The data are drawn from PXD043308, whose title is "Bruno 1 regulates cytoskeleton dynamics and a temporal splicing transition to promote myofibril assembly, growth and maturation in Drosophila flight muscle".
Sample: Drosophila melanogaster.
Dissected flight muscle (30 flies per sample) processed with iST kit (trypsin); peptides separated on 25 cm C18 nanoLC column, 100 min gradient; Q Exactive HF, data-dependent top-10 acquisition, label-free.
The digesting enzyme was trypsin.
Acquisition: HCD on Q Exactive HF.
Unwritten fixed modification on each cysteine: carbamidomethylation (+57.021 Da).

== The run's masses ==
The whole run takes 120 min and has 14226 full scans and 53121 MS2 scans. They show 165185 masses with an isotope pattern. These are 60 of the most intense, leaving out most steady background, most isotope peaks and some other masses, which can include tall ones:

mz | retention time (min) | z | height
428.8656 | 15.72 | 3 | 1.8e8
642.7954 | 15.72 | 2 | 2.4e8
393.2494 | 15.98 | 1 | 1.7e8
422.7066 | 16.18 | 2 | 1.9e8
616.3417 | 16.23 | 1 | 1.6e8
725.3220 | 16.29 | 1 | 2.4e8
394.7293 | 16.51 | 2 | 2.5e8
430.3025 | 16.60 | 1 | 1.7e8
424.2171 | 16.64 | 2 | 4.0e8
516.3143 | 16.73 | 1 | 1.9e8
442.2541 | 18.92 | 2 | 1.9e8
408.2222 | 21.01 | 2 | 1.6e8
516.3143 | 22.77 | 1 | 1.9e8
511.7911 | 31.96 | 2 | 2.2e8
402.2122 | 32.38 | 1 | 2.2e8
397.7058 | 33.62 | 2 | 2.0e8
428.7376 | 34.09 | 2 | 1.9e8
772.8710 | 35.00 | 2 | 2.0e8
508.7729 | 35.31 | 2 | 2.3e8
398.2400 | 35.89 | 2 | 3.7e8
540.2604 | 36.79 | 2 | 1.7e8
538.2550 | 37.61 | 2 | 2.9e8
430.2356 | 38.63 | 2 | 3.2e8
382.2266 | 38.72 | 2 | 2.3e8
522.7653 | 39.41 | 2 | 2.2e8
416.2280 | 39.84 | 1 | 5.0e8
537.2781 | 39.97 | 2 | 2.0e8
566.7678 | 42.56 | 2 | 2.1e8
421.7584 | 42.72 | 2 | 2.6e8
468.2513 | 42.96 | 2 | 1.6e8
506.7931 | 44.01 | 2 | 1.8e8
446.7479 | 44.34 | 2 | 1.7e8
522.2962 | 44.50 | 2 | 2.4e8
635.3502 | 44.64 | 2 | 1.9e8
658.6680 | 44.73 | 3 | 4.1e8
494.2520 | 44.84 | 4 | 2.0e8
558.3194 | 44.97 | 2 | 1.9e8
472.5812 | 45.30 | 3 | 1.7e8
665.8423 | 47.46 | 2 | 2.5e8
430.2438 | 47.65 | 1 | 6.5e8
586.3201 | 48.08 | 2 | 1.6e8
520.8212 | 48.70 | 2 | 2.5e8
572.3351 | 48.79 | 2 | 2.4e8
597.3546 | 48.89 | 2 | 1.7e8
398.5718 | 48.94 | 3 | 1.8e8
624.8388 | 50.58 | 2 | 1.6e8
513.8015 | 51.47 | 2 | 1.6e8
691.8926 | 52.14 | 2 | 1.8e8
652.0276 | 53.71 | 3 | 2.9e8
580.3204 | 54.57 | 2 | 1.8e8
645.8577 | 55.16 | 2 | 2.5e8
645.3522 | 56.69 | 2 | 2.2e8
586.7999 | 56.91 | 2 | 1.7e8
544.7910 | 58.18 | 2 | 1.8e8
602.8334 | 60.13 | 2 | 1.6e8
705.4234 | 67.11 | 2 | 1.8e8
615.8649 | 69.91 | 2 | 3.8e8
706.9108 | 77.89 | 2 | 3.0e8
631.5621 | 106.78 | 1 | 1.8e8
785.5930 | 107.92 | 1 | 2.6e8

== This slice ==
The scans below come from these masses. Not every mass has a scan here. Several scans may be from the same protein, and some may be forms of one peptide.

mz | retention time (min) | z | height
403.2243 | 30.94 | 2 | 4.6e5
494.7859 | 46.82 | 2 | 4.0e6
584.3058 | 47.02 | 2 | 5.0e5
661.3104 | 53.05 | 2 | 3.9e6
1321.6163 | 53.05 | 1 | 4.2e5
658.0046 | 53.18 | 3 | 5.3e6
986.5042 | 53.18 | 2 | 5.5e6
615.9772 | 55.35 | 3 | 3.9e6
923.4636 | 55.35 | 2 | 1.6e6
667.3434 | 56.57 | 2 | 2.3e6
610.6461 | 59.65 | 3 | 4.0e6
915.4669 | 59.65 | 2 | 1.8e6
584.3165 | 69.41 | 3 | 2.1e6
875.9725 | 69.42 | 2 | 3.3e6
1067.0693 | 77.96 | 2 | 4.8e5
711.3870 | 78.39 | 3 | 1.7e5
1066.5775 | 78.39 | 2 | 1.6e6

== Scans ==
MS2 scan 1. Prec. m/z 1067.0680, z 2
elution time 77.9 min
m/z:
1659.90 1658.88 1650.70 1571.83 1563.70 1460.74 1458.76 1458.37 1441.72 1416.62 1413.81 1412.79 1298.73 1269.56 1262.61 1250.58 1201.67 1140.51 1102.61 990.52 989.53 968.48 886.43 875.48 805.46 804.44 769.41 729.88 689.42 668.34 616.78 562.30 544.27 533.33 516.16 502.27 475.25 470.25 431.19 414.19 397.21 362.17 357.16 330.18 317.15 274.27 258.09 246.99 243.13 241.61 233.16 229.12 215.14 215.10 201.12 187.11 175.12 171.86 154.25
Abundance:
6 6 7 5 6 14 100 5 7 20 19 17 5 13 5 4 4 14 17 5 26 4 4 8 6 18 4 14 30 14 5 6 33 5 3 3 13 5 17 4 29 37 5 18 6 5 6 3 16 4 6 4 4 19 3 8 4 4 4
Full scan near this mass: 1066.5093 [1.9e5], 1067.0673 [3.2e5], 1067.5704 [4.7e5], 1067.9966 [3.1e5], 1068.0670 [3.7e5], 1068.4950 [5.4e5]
Proposed peptides:
* DVFLSLPCVLNAN(deam)GVTSVVK (0.99)
Source protein: L-lactate dehydrogenase (Ldh, Q95028)
Assignments: {"187.11": "a2", "201.12": "int LS", "215.10": "b2", "258.09": "int PC", "357.16": "int PCV", "362.17": "b3", "475.25": "b4", "533.33": "y5", "544.27": "b5-H2O", "562.30": "b5", "689.42": "y7", "729.88": "y14++", "804.44": "y8", "875.48": "y9", "989.53": "y10", "1102.61": "y11", "1201.67": "y12", "1441.72": "y14-NH3", "1458.76": "y14", "1571.83": "y15", "1658.88": "y16"}

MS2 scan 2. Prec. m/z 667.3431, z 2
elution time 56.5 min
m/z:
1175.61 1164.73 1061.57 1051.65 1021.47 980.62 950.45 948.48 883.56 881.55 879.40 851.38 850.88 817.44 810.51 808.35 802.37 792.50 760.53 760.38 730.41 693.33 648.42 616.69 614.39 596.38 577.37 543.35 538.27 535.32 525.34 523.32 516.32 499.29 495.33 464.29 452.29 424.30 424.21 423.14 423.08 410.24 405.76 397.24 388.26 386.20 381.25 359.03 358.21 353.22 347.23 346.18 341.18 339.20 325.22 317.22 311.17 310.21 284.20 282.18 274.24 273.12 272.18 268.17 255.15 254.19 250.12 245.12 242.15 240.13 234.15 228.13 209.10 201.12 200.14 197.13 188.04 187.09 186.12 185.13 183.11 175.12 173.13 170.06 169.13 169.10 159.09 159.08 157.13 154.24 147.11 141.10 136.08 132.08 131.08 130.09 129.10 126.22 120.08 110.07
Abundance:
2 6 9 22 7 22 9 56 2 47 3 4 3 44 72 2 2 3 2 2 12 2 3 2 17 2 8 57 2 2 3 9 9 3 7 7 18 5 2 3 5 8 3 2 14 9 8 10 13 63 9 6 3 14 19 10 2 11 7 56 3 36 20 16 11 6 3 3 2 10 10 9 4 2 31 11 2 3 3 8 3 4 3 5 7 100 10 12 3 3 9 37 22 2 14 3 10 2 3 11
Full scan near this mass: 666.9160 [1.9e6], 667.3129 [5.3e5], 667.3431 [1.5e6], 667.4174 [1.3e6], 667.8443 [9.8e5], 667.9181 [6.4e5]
Proposed peptides:
* SANIMSDVQAGLK (0.99)
Source protein: L-lactate dehydrogenase (Ldh, Q95028)
Assignments: {"129.10": "y1-H2O", "130.09": "y1-NH3", "131.08": "a2", "147.11": "y1", "159.08": "b2", "242.15": "int AGL", "245.12": "a3", "273.12": "b3", "317.22": "y3", "358.21": "a4", "386.20": "b4", "388.26": "y4", "499.29": "y5-NH3", "516.32": "y5", "730.41": "y7", "817.44": "y8", "948.48": "y9", "1061.57": "y10", "1175.61": "y11"}

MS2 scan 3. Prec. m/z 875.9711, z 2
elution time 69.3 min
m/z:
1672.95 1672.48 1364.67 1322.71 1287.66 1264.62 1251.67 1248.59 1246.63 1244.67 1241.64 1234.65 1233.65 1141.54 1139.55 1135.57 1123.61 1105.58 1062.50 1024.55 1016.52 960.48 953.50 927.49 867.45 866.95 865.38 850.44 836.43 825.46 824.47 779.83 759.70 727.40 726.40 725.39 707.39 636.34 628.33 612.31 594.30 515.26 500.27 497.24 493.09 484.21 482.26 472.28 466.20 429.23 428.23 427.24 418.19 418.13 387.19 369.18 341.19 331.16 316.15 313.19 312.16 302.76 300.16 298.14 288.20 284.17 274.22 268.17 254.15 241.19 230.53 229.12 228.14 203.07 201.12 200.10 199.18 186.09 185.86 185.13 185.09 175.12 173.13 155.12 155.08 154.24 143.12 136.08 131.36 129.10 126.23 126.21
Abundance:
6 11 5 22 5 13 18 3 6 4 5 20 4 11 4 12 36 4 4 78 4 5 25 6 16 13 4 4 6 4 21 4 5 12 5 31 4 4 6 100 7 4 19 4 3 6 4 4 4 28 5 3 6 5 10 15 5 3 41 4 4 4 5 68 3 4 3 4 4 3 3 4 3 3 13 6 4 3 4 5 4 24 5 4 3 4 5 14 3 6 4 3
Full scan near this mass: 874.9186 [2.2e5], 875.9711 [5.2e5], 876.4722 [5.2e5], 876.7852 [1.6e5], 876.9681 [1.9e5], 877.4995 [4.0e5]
Proposed peptides:
* DSLLAQVAEVLPSSGHK (0.99)
Source protein: L-lactate dehydrogenase (Ldh, Q95028)
Assignments: {"129.10": "y1-H2O", "173.13": "int SL-CO", "185.09": "int PS", "185.13": "int LA", "200.10": "int AQ", "201.12": "int SL", "203.07": "b2", "228.14": "int QV", "229.12": "int EV", "284.17": "y2", "298.14": "b3-H2O", "300.16": "int VAE", "313.19": "int LAQ", "316.15": "b3", "341.19": "y3", "428.23": "y4", "429.23": "b4", "466.20": "int PSSGH", "472.28": "a5", "482.26": "b5-H2O", "497.24": "y5-H2O", "500.27": "b5", "515.26": "y5", "594.30": "y6-H2O", "612.31": "y6", "628.33": "b6", "707.39": "y7-H2O", "725.39": "y7", "727.40": "b7", "824.47": "y8", "866.95": "precursor-H2O++", "867.45": "precursor-NH3++", "927.49": "b9", "953.50": "y9", "1024.55": "y10", "1123.61": "y11", "1233.65": "y12-H2O", "1234.65": "y12-NH3", "1251.67": "y12", "1322.71": "y13"}

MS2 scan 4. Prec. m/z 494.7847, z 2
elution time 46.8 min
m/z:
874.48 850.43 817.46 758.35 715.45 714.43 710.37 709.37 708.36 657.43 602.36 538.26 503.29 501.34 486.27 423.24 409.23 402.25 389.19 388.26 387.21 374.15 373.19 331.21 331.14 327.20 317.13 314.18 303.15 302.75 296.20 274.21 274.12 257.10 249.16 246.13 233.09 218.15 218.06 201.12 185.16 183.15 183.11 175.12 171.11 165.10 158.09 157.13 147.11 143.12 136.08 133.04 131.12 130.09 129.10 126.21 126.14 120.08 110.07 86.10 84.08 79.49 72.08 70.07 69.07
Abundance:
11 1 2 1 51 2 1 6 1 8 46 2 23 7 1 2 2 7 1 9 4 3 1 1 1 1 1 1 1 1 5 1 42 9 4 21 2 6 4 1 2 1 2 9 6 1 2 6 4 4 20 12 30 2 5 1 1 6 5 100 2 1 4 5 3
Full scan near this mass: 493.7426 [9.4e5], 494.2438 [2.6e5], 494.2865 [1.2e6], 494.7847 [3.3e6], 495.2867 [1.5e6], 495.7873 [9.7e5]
Proposed peptides:
* LCIVTAGVR (0.99)
Source protein: L-lactate dehydrogenase (Ldh, Q95028)
Assignments: {"72.08": "imm V", "86.10": "imm L/I", "133.04": "imm C(cam)", "158.09": "y1-NH3", "175.12": "y1", "183.11": "int VT-H2O", "201.12": "int VT", "246.13": "a2", "274.12": "b2", "314.18": "y3-NH3", "331.21": "y3", "373.19": "int CIV", "387.21": "b3", "402.25": "y4", "503.29": "y5", "602.36": "y6", "715.45": "y7"}

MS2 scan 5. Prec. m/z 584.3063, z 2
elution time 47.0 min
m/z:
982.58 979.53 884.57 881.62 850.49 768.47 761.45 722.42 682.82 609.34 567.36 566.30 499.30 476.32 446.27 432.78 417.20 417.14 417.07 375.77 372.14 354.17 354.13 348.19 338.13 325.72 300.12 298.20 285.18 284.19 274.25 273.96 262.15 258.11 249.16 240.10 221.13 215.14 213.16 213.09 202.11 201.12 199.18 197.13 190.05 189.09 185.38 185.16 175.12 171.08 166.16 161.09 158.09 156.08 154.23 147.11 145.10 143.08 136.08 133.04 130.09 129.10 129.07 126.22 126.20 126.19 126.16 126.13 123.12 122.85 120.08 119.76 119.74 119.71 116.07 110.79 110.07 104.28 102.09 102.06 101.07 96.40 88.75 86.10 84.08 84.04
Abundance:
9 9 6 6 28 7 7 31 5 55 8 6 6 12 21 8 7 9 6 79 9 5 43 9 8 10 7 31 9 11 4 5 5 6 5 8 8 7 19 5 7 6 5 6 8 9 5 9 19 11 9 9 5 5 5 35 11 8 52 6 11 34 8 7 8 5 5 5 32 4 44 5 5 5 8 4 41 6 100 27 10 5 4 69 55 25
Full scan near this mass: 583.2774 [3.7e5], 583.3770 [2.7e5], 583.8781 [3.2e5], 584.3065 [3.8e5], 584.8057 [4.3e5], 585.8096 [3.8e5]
Proposed peptides:
* STEQLYALSR (0.99)
Source protein: Glutamyl-tRNA(Gln) amidotransferase subunit A, mitochondrial (GatA, Q9VE09)
Assignments: {"84.04": "imm E-H2O", "86.10": "imm L/I", "101.07": "imm Q", "102.06": "imm E", "136.08": "imm Y", "158.09": "y1-NH3", "161.09": "a2", "171.08": "b2-H2O", "175.12": "y1", "189.09": "b2", "262.15": "y2", "300.12": "b3-H2O", "446.27": "y4", "609.34": "y5", "722.42": "y6", "850.49": "y7", "979.53": "y8"}

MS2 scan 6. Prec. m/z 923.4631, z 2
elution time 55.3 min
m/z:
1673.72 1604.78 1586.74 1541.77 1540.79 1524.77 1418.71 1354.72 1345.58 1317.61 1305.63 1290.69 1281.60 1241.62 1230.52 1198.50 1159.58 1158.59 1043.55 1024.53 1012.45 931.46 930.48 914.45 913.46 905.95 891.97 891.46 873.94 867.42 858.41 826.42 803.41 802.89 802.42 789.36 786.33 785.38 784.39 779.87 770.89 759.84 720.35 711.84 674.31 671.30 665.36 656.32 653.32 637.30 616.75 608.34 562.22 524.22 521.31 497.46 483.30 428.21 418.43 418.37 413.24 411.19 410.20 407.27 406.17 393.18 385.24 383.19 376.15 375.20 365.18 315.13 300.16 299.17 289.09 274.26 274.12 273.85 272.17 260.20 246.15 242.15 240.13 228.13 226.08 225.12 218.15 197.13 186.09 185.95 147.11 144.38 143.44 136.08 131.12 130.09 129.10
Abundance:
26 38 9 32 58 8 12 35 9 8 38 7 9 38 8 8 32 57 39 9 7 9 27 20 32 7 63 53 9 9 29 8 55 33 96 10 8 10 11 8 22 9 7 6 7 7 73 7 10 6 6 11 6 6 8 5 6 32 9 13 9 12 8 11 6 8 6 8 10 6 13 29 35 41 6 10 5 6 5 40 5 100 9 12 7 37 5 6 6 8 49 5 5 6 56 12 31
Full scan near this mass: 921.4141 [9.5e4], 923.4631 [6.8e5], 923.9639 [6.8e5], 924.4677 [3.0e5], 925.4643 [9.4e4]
Proposed peptides:
* LQGELM(ox)DLQHGSNFLK (0.99)
Source protein: L-lactate dehydrogenase (Ldh, Q95028)
Assignments: {"129.10": "y1-H2O", "130.09": "y1-NH3", "147.11": "y1", "186.09": "int QG", "225.12": "b2-NH3", "242.15": "b2", "260.20": "y2", "299.17": "b3", "300.16": "int GEL", "315.13": "int QGE", "375.20": "int NFL", "376.15": "int LM(ox)D", "406.17": "int GSNF", "407.27": "y3", "410.20": "b4-H2O", "411.19": "b4-NH3", "428.21": "b4", "521.31": "y4", "608.34": "y5", "653.32": "y11++", "665.36": "y6", "671.30": "b6-NH3", "770.89": "y14-CH4SO++", "786.33": "b7-NH3", "802.42": "y7", "802.89": "y14++", "858.41": "y15-NH3++", "891.46": "precursor-CH4SO++", "891.97": "precursor-CH4SO++ iso1", "913.46": "y8-NH3", "930.48": "y8", "1043.55": "y9", "1158.59": "y10", "1305.63": "y11", "1354.72": "y12-CH4SO", "1418.71": "y12", "1540.79": "y14-CH4SO", "1586.74": "b14", "1604.78": "y14"}

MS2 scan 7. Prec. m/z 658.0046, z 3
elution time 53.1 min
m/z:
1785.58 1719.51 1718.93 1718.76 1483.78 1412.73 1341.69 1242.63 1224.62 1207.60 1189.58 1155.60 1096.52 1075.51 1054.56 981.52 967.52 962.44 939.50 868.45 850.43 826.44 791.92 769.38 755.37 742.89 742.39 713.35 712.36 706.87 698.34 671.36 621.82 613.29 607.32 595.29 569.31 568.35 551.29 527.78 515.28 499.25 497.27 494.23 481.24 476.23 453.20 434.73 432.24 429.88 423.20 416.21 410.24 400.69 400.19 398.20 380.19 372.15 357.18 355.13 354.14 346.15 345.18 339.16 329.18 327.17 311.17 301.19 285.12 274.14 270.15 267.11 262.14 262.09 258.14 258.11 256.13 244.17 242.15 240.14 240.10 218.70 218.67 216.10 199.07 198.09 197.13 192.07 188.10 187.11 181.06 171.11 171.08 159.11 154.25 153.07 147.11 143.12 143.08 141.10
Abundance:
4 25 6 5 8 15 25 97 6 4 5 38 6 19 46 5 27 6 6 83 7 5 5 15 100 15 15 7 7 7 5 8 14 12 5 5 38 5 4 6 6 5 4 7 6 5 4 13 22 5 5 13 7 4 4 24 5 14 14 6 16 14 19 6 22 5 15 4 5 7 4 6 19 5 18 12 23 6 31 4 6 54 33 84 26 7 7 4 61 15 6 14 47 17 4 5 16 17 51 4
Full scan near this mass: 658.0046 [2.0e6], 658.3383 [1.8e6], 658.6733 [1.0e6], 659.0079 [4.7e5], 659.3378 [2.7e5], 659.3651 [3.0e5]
Proposed peptides:
* NTSSVAAVSTSVLGEHGIDK (0.99)
Source protein: L-lactate dehydrogenase (Ldh, Q95028)
Assignments: {"143.08": "int AA", "143.12": "int VA-CO", "147.11": "y1", "159.11": "int SV-CO", "171.11": "int VA", "187.11": "int SV", "188.10": "a2", "198.09": "b2-H2O", "199.07": "b2-NH3", "216.10": "b2", "240.14": "int SVA-H2O", "242.15": "int VAA", "256.13": "int SSV-H2O", "258.14": "int SVA", "262.14": "y2", "267.11": "int EH", "274.14": "int SSV", "285.12": "b3-H2O", "329.18": "int SVAA", "345.18": "int SSVA", "372.15": "b4-H2O", "432.24": "y4", "434.73": "y8++", "527.78": "y10++", "551.29": "y5-H2O", "569.31": "y5", "613.29": "b7-H2O", "621.82": "y12++", "671.36": "y13++", "698.34": "y6", "706.87": "y14++", "712.36": "b8-H2O", "713.35": "b8-NH3", "742.39": "y15++", "742.89": "y15++ iso1", "755.37": "y7", "791.92": "y16++", "826.44": "y17-H2O++", "850.43": "y8-H2O", "868.45": "y8", "967.52": "y9", "1054.56": "y10", "1155.60": "y11", "1224.62": "y12-H2O", "1242.63": "y12", "1341.69": "y13", "1412.73": "y14", "1483.78": "y15"}

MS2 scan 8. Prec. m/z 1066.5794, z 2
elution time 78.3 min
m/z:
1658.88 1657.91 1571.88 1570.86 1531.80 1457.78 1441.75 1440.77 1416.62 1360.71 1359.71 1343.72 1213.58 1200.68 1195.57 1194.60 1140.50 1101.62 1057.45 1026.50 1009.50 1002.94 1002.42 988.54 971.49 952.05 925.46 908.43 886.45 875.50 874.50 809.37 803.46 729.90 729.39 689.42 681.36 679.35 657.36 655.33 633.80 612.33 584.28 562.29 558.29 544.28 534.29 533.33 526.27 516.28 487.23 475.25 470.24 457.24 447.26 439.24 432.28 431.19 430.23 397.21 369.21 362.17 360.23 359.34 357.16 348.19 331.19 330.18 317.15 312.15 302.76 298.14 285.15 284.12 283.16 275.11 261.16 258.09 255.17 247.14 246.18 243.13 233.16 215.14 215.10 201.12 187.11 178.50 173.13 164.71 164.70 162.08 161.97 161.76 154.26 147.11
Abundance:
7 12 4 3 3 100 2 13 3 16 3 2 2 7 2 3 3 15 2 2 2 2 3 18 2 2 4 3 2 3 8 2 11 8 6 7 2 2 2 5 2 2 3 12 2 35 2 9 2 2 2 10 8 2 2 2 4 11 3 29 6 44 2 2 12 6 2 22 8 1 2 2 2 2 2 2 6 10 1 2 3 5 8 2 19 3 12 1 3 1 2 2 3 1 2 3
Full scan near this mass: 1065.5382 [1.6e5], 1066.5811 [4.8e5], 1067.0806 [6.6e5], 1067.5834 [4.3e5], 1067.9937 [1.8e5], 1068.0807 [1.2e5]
Against scan 1, this peptide measures about 0.98 Da lighter. Shared peaks include that scan's b2, b3, b4, b5, y5 and y7. Shifted by that mass: that scan's y8 to 803.46, y9 to 874.50, y10 to 988.54, y11 to 1101.62, y12 to 1200.68.
Proposed peptides:
* DVFLSLPCVLNANGVTSVVK (0.99)
Source protein: L-lactate dehydrogenase (Ldh, Q95028)
Assignments: {"147.11": "y1", "173.13": "int LS-CO", "187.11": "a2", "201.12": "int LS", "215.10": "b2", "233.16": "int FL-CO", "246.18": "y2", "247.14": "int VF", "258.09": "int PC", "261.16": "int FL", "330.18": "int FLS-H2O", "348.19": "int FLS", "357.16": "int PCV", "360.23": "int VFL", "362.17": "b3", "432.28": "y4", "447.26": "a4", "457.24": "b4-H2O", "470.24": "int LPCV", "475.25": "b4", "533.33": "y5", "534.29": "a5", "544.28": "b5-H2O", "562.29": "b5", "584.28": "int PCVLN", "655.33": "int PCVLNA", "657.36": "b6-H2O", "689.42": "y7", "729.39": "y14++", "729.90": "y14++ iso1", "803.46": "y8", "874.50": "y9", "988.54": "y10", "1101.62": "y11", "1200.68": "y12", "1343.72": "y13-NH3", "1360.71": "y13", "1440.77": "y14-NH3", "1457.78": "y14", "1570.86": "y15", "1571.88": "y15 iso1", "1657.91": "y16"}

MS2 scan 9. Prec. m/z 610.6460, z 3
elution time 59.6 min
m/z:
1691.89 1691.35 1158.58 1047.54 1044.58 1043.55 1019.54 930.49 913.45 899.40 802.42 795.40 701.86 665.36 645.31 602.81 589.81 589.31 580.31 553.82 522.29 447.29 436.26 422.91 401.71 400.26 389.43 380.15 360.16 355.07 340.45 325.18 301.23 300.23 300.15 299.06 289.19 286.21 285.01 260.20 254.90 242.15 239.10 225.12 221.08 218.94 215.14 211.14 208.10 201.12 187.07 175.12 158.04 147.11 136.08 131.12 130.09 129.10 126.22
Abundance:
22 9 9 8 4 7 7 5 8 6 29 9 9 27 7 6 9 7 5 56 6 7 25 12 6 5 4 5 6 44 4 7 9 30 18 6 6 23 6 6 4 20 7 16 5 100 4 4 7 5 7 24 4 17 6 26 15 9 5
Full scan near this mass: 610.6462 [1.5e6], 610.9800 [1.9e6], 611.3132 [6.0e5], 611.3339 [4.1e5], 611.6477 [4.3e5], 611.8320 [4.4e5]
Compared with scan 6, this peptide measures about 16.00 Da lighter. The peaks in common include that scan's b2, y1, y2, y6, y7, y8, y9 and y10. Moved by the same mass, divided by the ion's charge: scan 6's y11++ to 645.31.
Proposed peptides:
* LQGELMDLQHGSNFLK (0.99)
Source protein: L-lactate dehydrogenase (Ldh, Q95028)
Assignments: {"129.10": "y1-H2O", "130.09": "y1-NH3", "147.11": "y1", "225.12": "b2-NH3", "242.15": "b2", "260.20": "y2", "300.15": "int GEL", "360.16": "int LMD", "401.71": "y7++", "522.29": "y9++", "645.31": "y11++", "665.36": "y6", "701.86": "y12++", "802.42": "y7", "913.45": "y8-NH3", "930.49": "y8", "1043.55": "y9", "1158.58": "y10"}

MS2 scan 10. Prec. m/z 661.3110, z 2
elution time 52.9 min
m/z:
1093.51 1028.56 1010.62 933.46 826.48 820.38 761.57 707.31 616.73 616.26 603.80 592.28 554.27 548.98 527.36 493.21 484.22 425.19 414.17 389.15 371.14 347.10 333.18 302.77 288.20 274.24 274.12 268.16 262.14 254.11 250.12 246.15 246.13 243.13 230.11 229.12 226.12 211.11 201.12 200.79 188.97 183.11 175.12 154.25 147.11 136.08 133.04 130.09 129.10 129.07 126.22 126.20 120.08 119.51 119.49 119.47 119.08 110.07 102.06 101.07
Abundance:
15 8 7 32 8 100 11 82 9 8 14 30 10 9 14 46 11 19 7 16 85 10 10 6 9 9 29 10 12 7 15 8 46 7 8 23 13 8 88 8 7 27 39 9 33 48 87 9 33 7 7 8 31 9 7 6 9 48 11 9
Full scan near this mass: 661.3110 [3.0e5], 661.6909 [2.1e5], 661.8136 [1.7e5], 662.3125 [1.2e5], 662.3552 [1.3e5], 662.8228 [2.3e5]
Proposed peptides:
* EVCLIDVCADK (0.99)
Source protein: L-lactate dehydrogenase (Ldh, Q95028)
Assignments: {"102.06": "a1", "129.10": "y1-H2O", "130.09": "y1-NH3", "133.04": "imm C(cam)", "147.11": "y1", "201.12": "a2", "211.11": "b2-H2O", "229.12": "b2", "246.13": "int CL-CO", "262.14": "y2", "274.12": "int CL", "333.18": "y3", "347.10": "int CAD", "371.14": "b3-H2O", "389.15": "b3", "484.22": "b4-H2O", "493.21": "y4", "592.28": "y5", "707.31": "y6", "820.38": "y7", "933.46": "y8", "1093.51": "y9"}

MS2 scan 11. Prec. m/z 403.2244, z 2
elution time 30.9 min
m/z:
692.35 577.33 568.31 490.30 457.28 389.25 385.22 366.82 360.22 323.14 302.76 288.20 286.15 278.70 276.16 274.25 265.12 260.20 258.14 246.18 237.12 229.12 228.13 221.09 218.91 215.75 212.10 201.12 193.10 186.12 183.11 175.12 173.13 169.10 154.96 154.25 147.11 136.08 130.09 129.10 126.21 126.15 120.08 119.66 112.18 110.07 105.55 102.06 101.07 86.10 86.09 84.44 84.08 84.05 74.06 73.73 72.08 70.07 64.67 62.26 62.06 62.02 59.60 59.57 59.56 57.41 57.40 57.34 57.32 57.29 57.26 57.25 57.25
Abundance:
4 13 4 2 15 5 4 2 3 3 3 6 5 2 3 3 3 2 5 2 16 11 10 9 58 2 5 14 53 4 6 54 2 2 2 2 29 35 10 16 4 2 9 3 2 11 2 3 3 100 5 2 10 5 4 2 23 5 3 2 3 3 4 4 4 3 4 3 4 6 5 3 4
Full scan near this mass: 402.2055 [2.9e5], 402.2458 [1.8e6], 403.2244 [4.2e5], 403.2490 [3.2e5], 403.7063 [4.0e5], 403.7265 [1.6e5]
Proposed peptides:
* LDSTTIR (0.99)
Source protein: Glutamyl-tRNA(Gln) amidotransferase subunit A, mitochondrial (GatA, Q9VE09)
Assignments: {"74.06": "imm T", "86.10": "imm L/I", "175.12": "y1", "201.12": "a2", "229.12": "b2", "288.20": "y2", "389.25": "y3", "490.30": "y4", "577.33": "y5", "692.35": "y6"}

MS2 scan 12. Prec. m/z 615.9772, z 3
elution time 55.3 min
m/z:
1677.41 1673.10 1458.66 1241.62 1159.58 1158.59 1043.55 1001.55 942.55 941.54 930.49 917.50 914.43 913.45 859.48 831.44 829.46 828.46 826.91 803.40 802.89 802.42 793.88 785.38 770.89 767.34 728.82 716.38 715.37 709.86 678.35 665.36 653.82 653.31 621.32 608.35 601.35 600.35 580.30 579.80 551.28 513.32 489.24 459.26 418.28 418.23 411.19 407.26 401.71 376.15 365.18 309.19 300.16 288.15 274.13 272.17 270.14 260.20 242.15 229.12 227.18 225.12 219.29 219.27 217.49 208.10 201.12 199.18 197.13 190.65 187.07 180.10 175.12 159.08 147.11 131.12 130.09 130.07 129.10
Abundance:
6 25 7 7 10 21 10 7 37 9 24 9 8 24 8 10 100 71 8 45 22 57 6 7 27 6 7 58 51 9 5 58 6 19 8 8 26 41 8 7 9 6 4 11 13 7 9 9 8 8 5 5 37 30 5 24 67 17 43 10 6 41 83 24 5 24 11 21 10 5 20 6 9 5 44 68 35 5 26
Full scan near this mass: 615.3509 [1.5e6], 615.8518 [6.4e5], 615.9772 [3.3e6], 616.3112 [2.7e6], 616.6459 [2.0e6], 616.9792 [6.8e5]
The same neutral mass as scan 6, at another charge and at about the same time. The peaks in common include scan 6's y5, y6, y7, y8, y9, y10, y11++ and y14++.
Proposed peptides:
* LQGELM(ox)DLQHGSNFLK (0.99)
Source protein: L-lactate dehydrogenase (Ldh, Q95028)
Assignments: {"129.10": "y1-H2O", "130.09": "y1-NH3", "147.11": "y1", "225.12": "b2-NH3", "242.15": "b2", "260.20": "y2", "300.16": "int GEL", "376.15": "int LM(ox)D", "401.71": "y7++", "407.26": "y3", "411.19": "b4-NH3", "579.80": "y10++", "580.30": "y10++ iso1", "608.35": "y5", "621.32": "y11-CH4SO++", "653.31": "y11++", "665.36": "y6", "709.86": "y12++", "770.89": "y14-CH4SO++", "785.38": "y7-NH3", "793.88": "b14++", "802.42": "y7", "802.89": "y14++", "913.45": "y8-NH3", "930.49": "y8", "1043.55": "y9", "1158.59": "y10", "1241.62": "y11-CH4SO"}
Likely interfering peptide: SSLILDSQLPR, charge 2, m/z 614.85; its peaks: y1 175.12, y2 272.17, b3 288.15, y4 513.32, y6 715.37, y7 828.46, y8 941.54

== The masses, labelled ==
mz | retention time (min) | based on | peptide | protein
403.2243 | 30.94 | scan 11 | LDSTTIR | GatA
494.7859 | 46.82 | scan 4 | LCIVTAGVR | Ldh
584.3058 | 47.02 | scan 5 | STEQLYALSR | GatA
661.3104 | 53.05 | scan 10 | EVCLIDVCADK | Ldh
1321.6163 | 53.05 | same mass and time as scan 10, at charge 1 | EVCLIDVCADK | Ldh
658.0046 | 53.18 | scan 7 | NTSSVAAVSTSVLGEHGIDK | Ldh
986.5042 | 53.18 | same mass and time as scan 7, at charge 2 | NTSSVAAVSTSVLGEHGIDK | Ldh
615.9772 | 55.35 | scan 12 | LQGELM(ox)DLQHGSNFLK | Ldh
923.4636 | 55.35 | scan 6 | LQGELM(ox)DLQHGSNFLK | Ldh
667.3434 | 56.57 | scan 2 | SANIMSDVQAGLK | Ldh
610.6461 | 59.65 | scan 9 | LQGELMDLQHGSNFLK | Ldh
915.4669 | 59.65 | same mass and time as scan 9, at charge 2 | LQGELMDLQHGSNFLK | Ldh
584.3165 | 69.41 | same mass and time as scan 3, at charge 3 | DSLLAQVAEVLPSSGHK | Ldh
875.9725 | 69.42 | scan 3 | DSLLAQVAEVLPSSGHK | Ldh
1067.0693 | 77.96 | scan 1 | DVFLSLPCVLNAN(deam)GVTSVVK | Ldh
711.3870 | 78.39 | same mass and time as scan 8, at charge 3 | DVFLSLPCVLNANGVTSVVK | Ldh
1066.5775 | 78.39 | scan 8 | DVFLSLPCVLNANGVTSVVK | Ldh

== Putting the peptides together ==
- Scans 1, 2, 3, 4, 6, 7, 8, 9, 10 and 12: 7 peptides of L-lactate dehydrogenase (Ldh, Q95028). These scans cover residues 6-22, 47-73, 91-99, 266-305 and 319-331 of its 332 residues.
- Scans 5 and 11: 2 peptides of Glutamyl-tRNA(Gln) amidotransferase subunit A, mitochondrial (GatA, Q9VE09). These scans cover residues 242-248 and 346-355 of its 508 residues.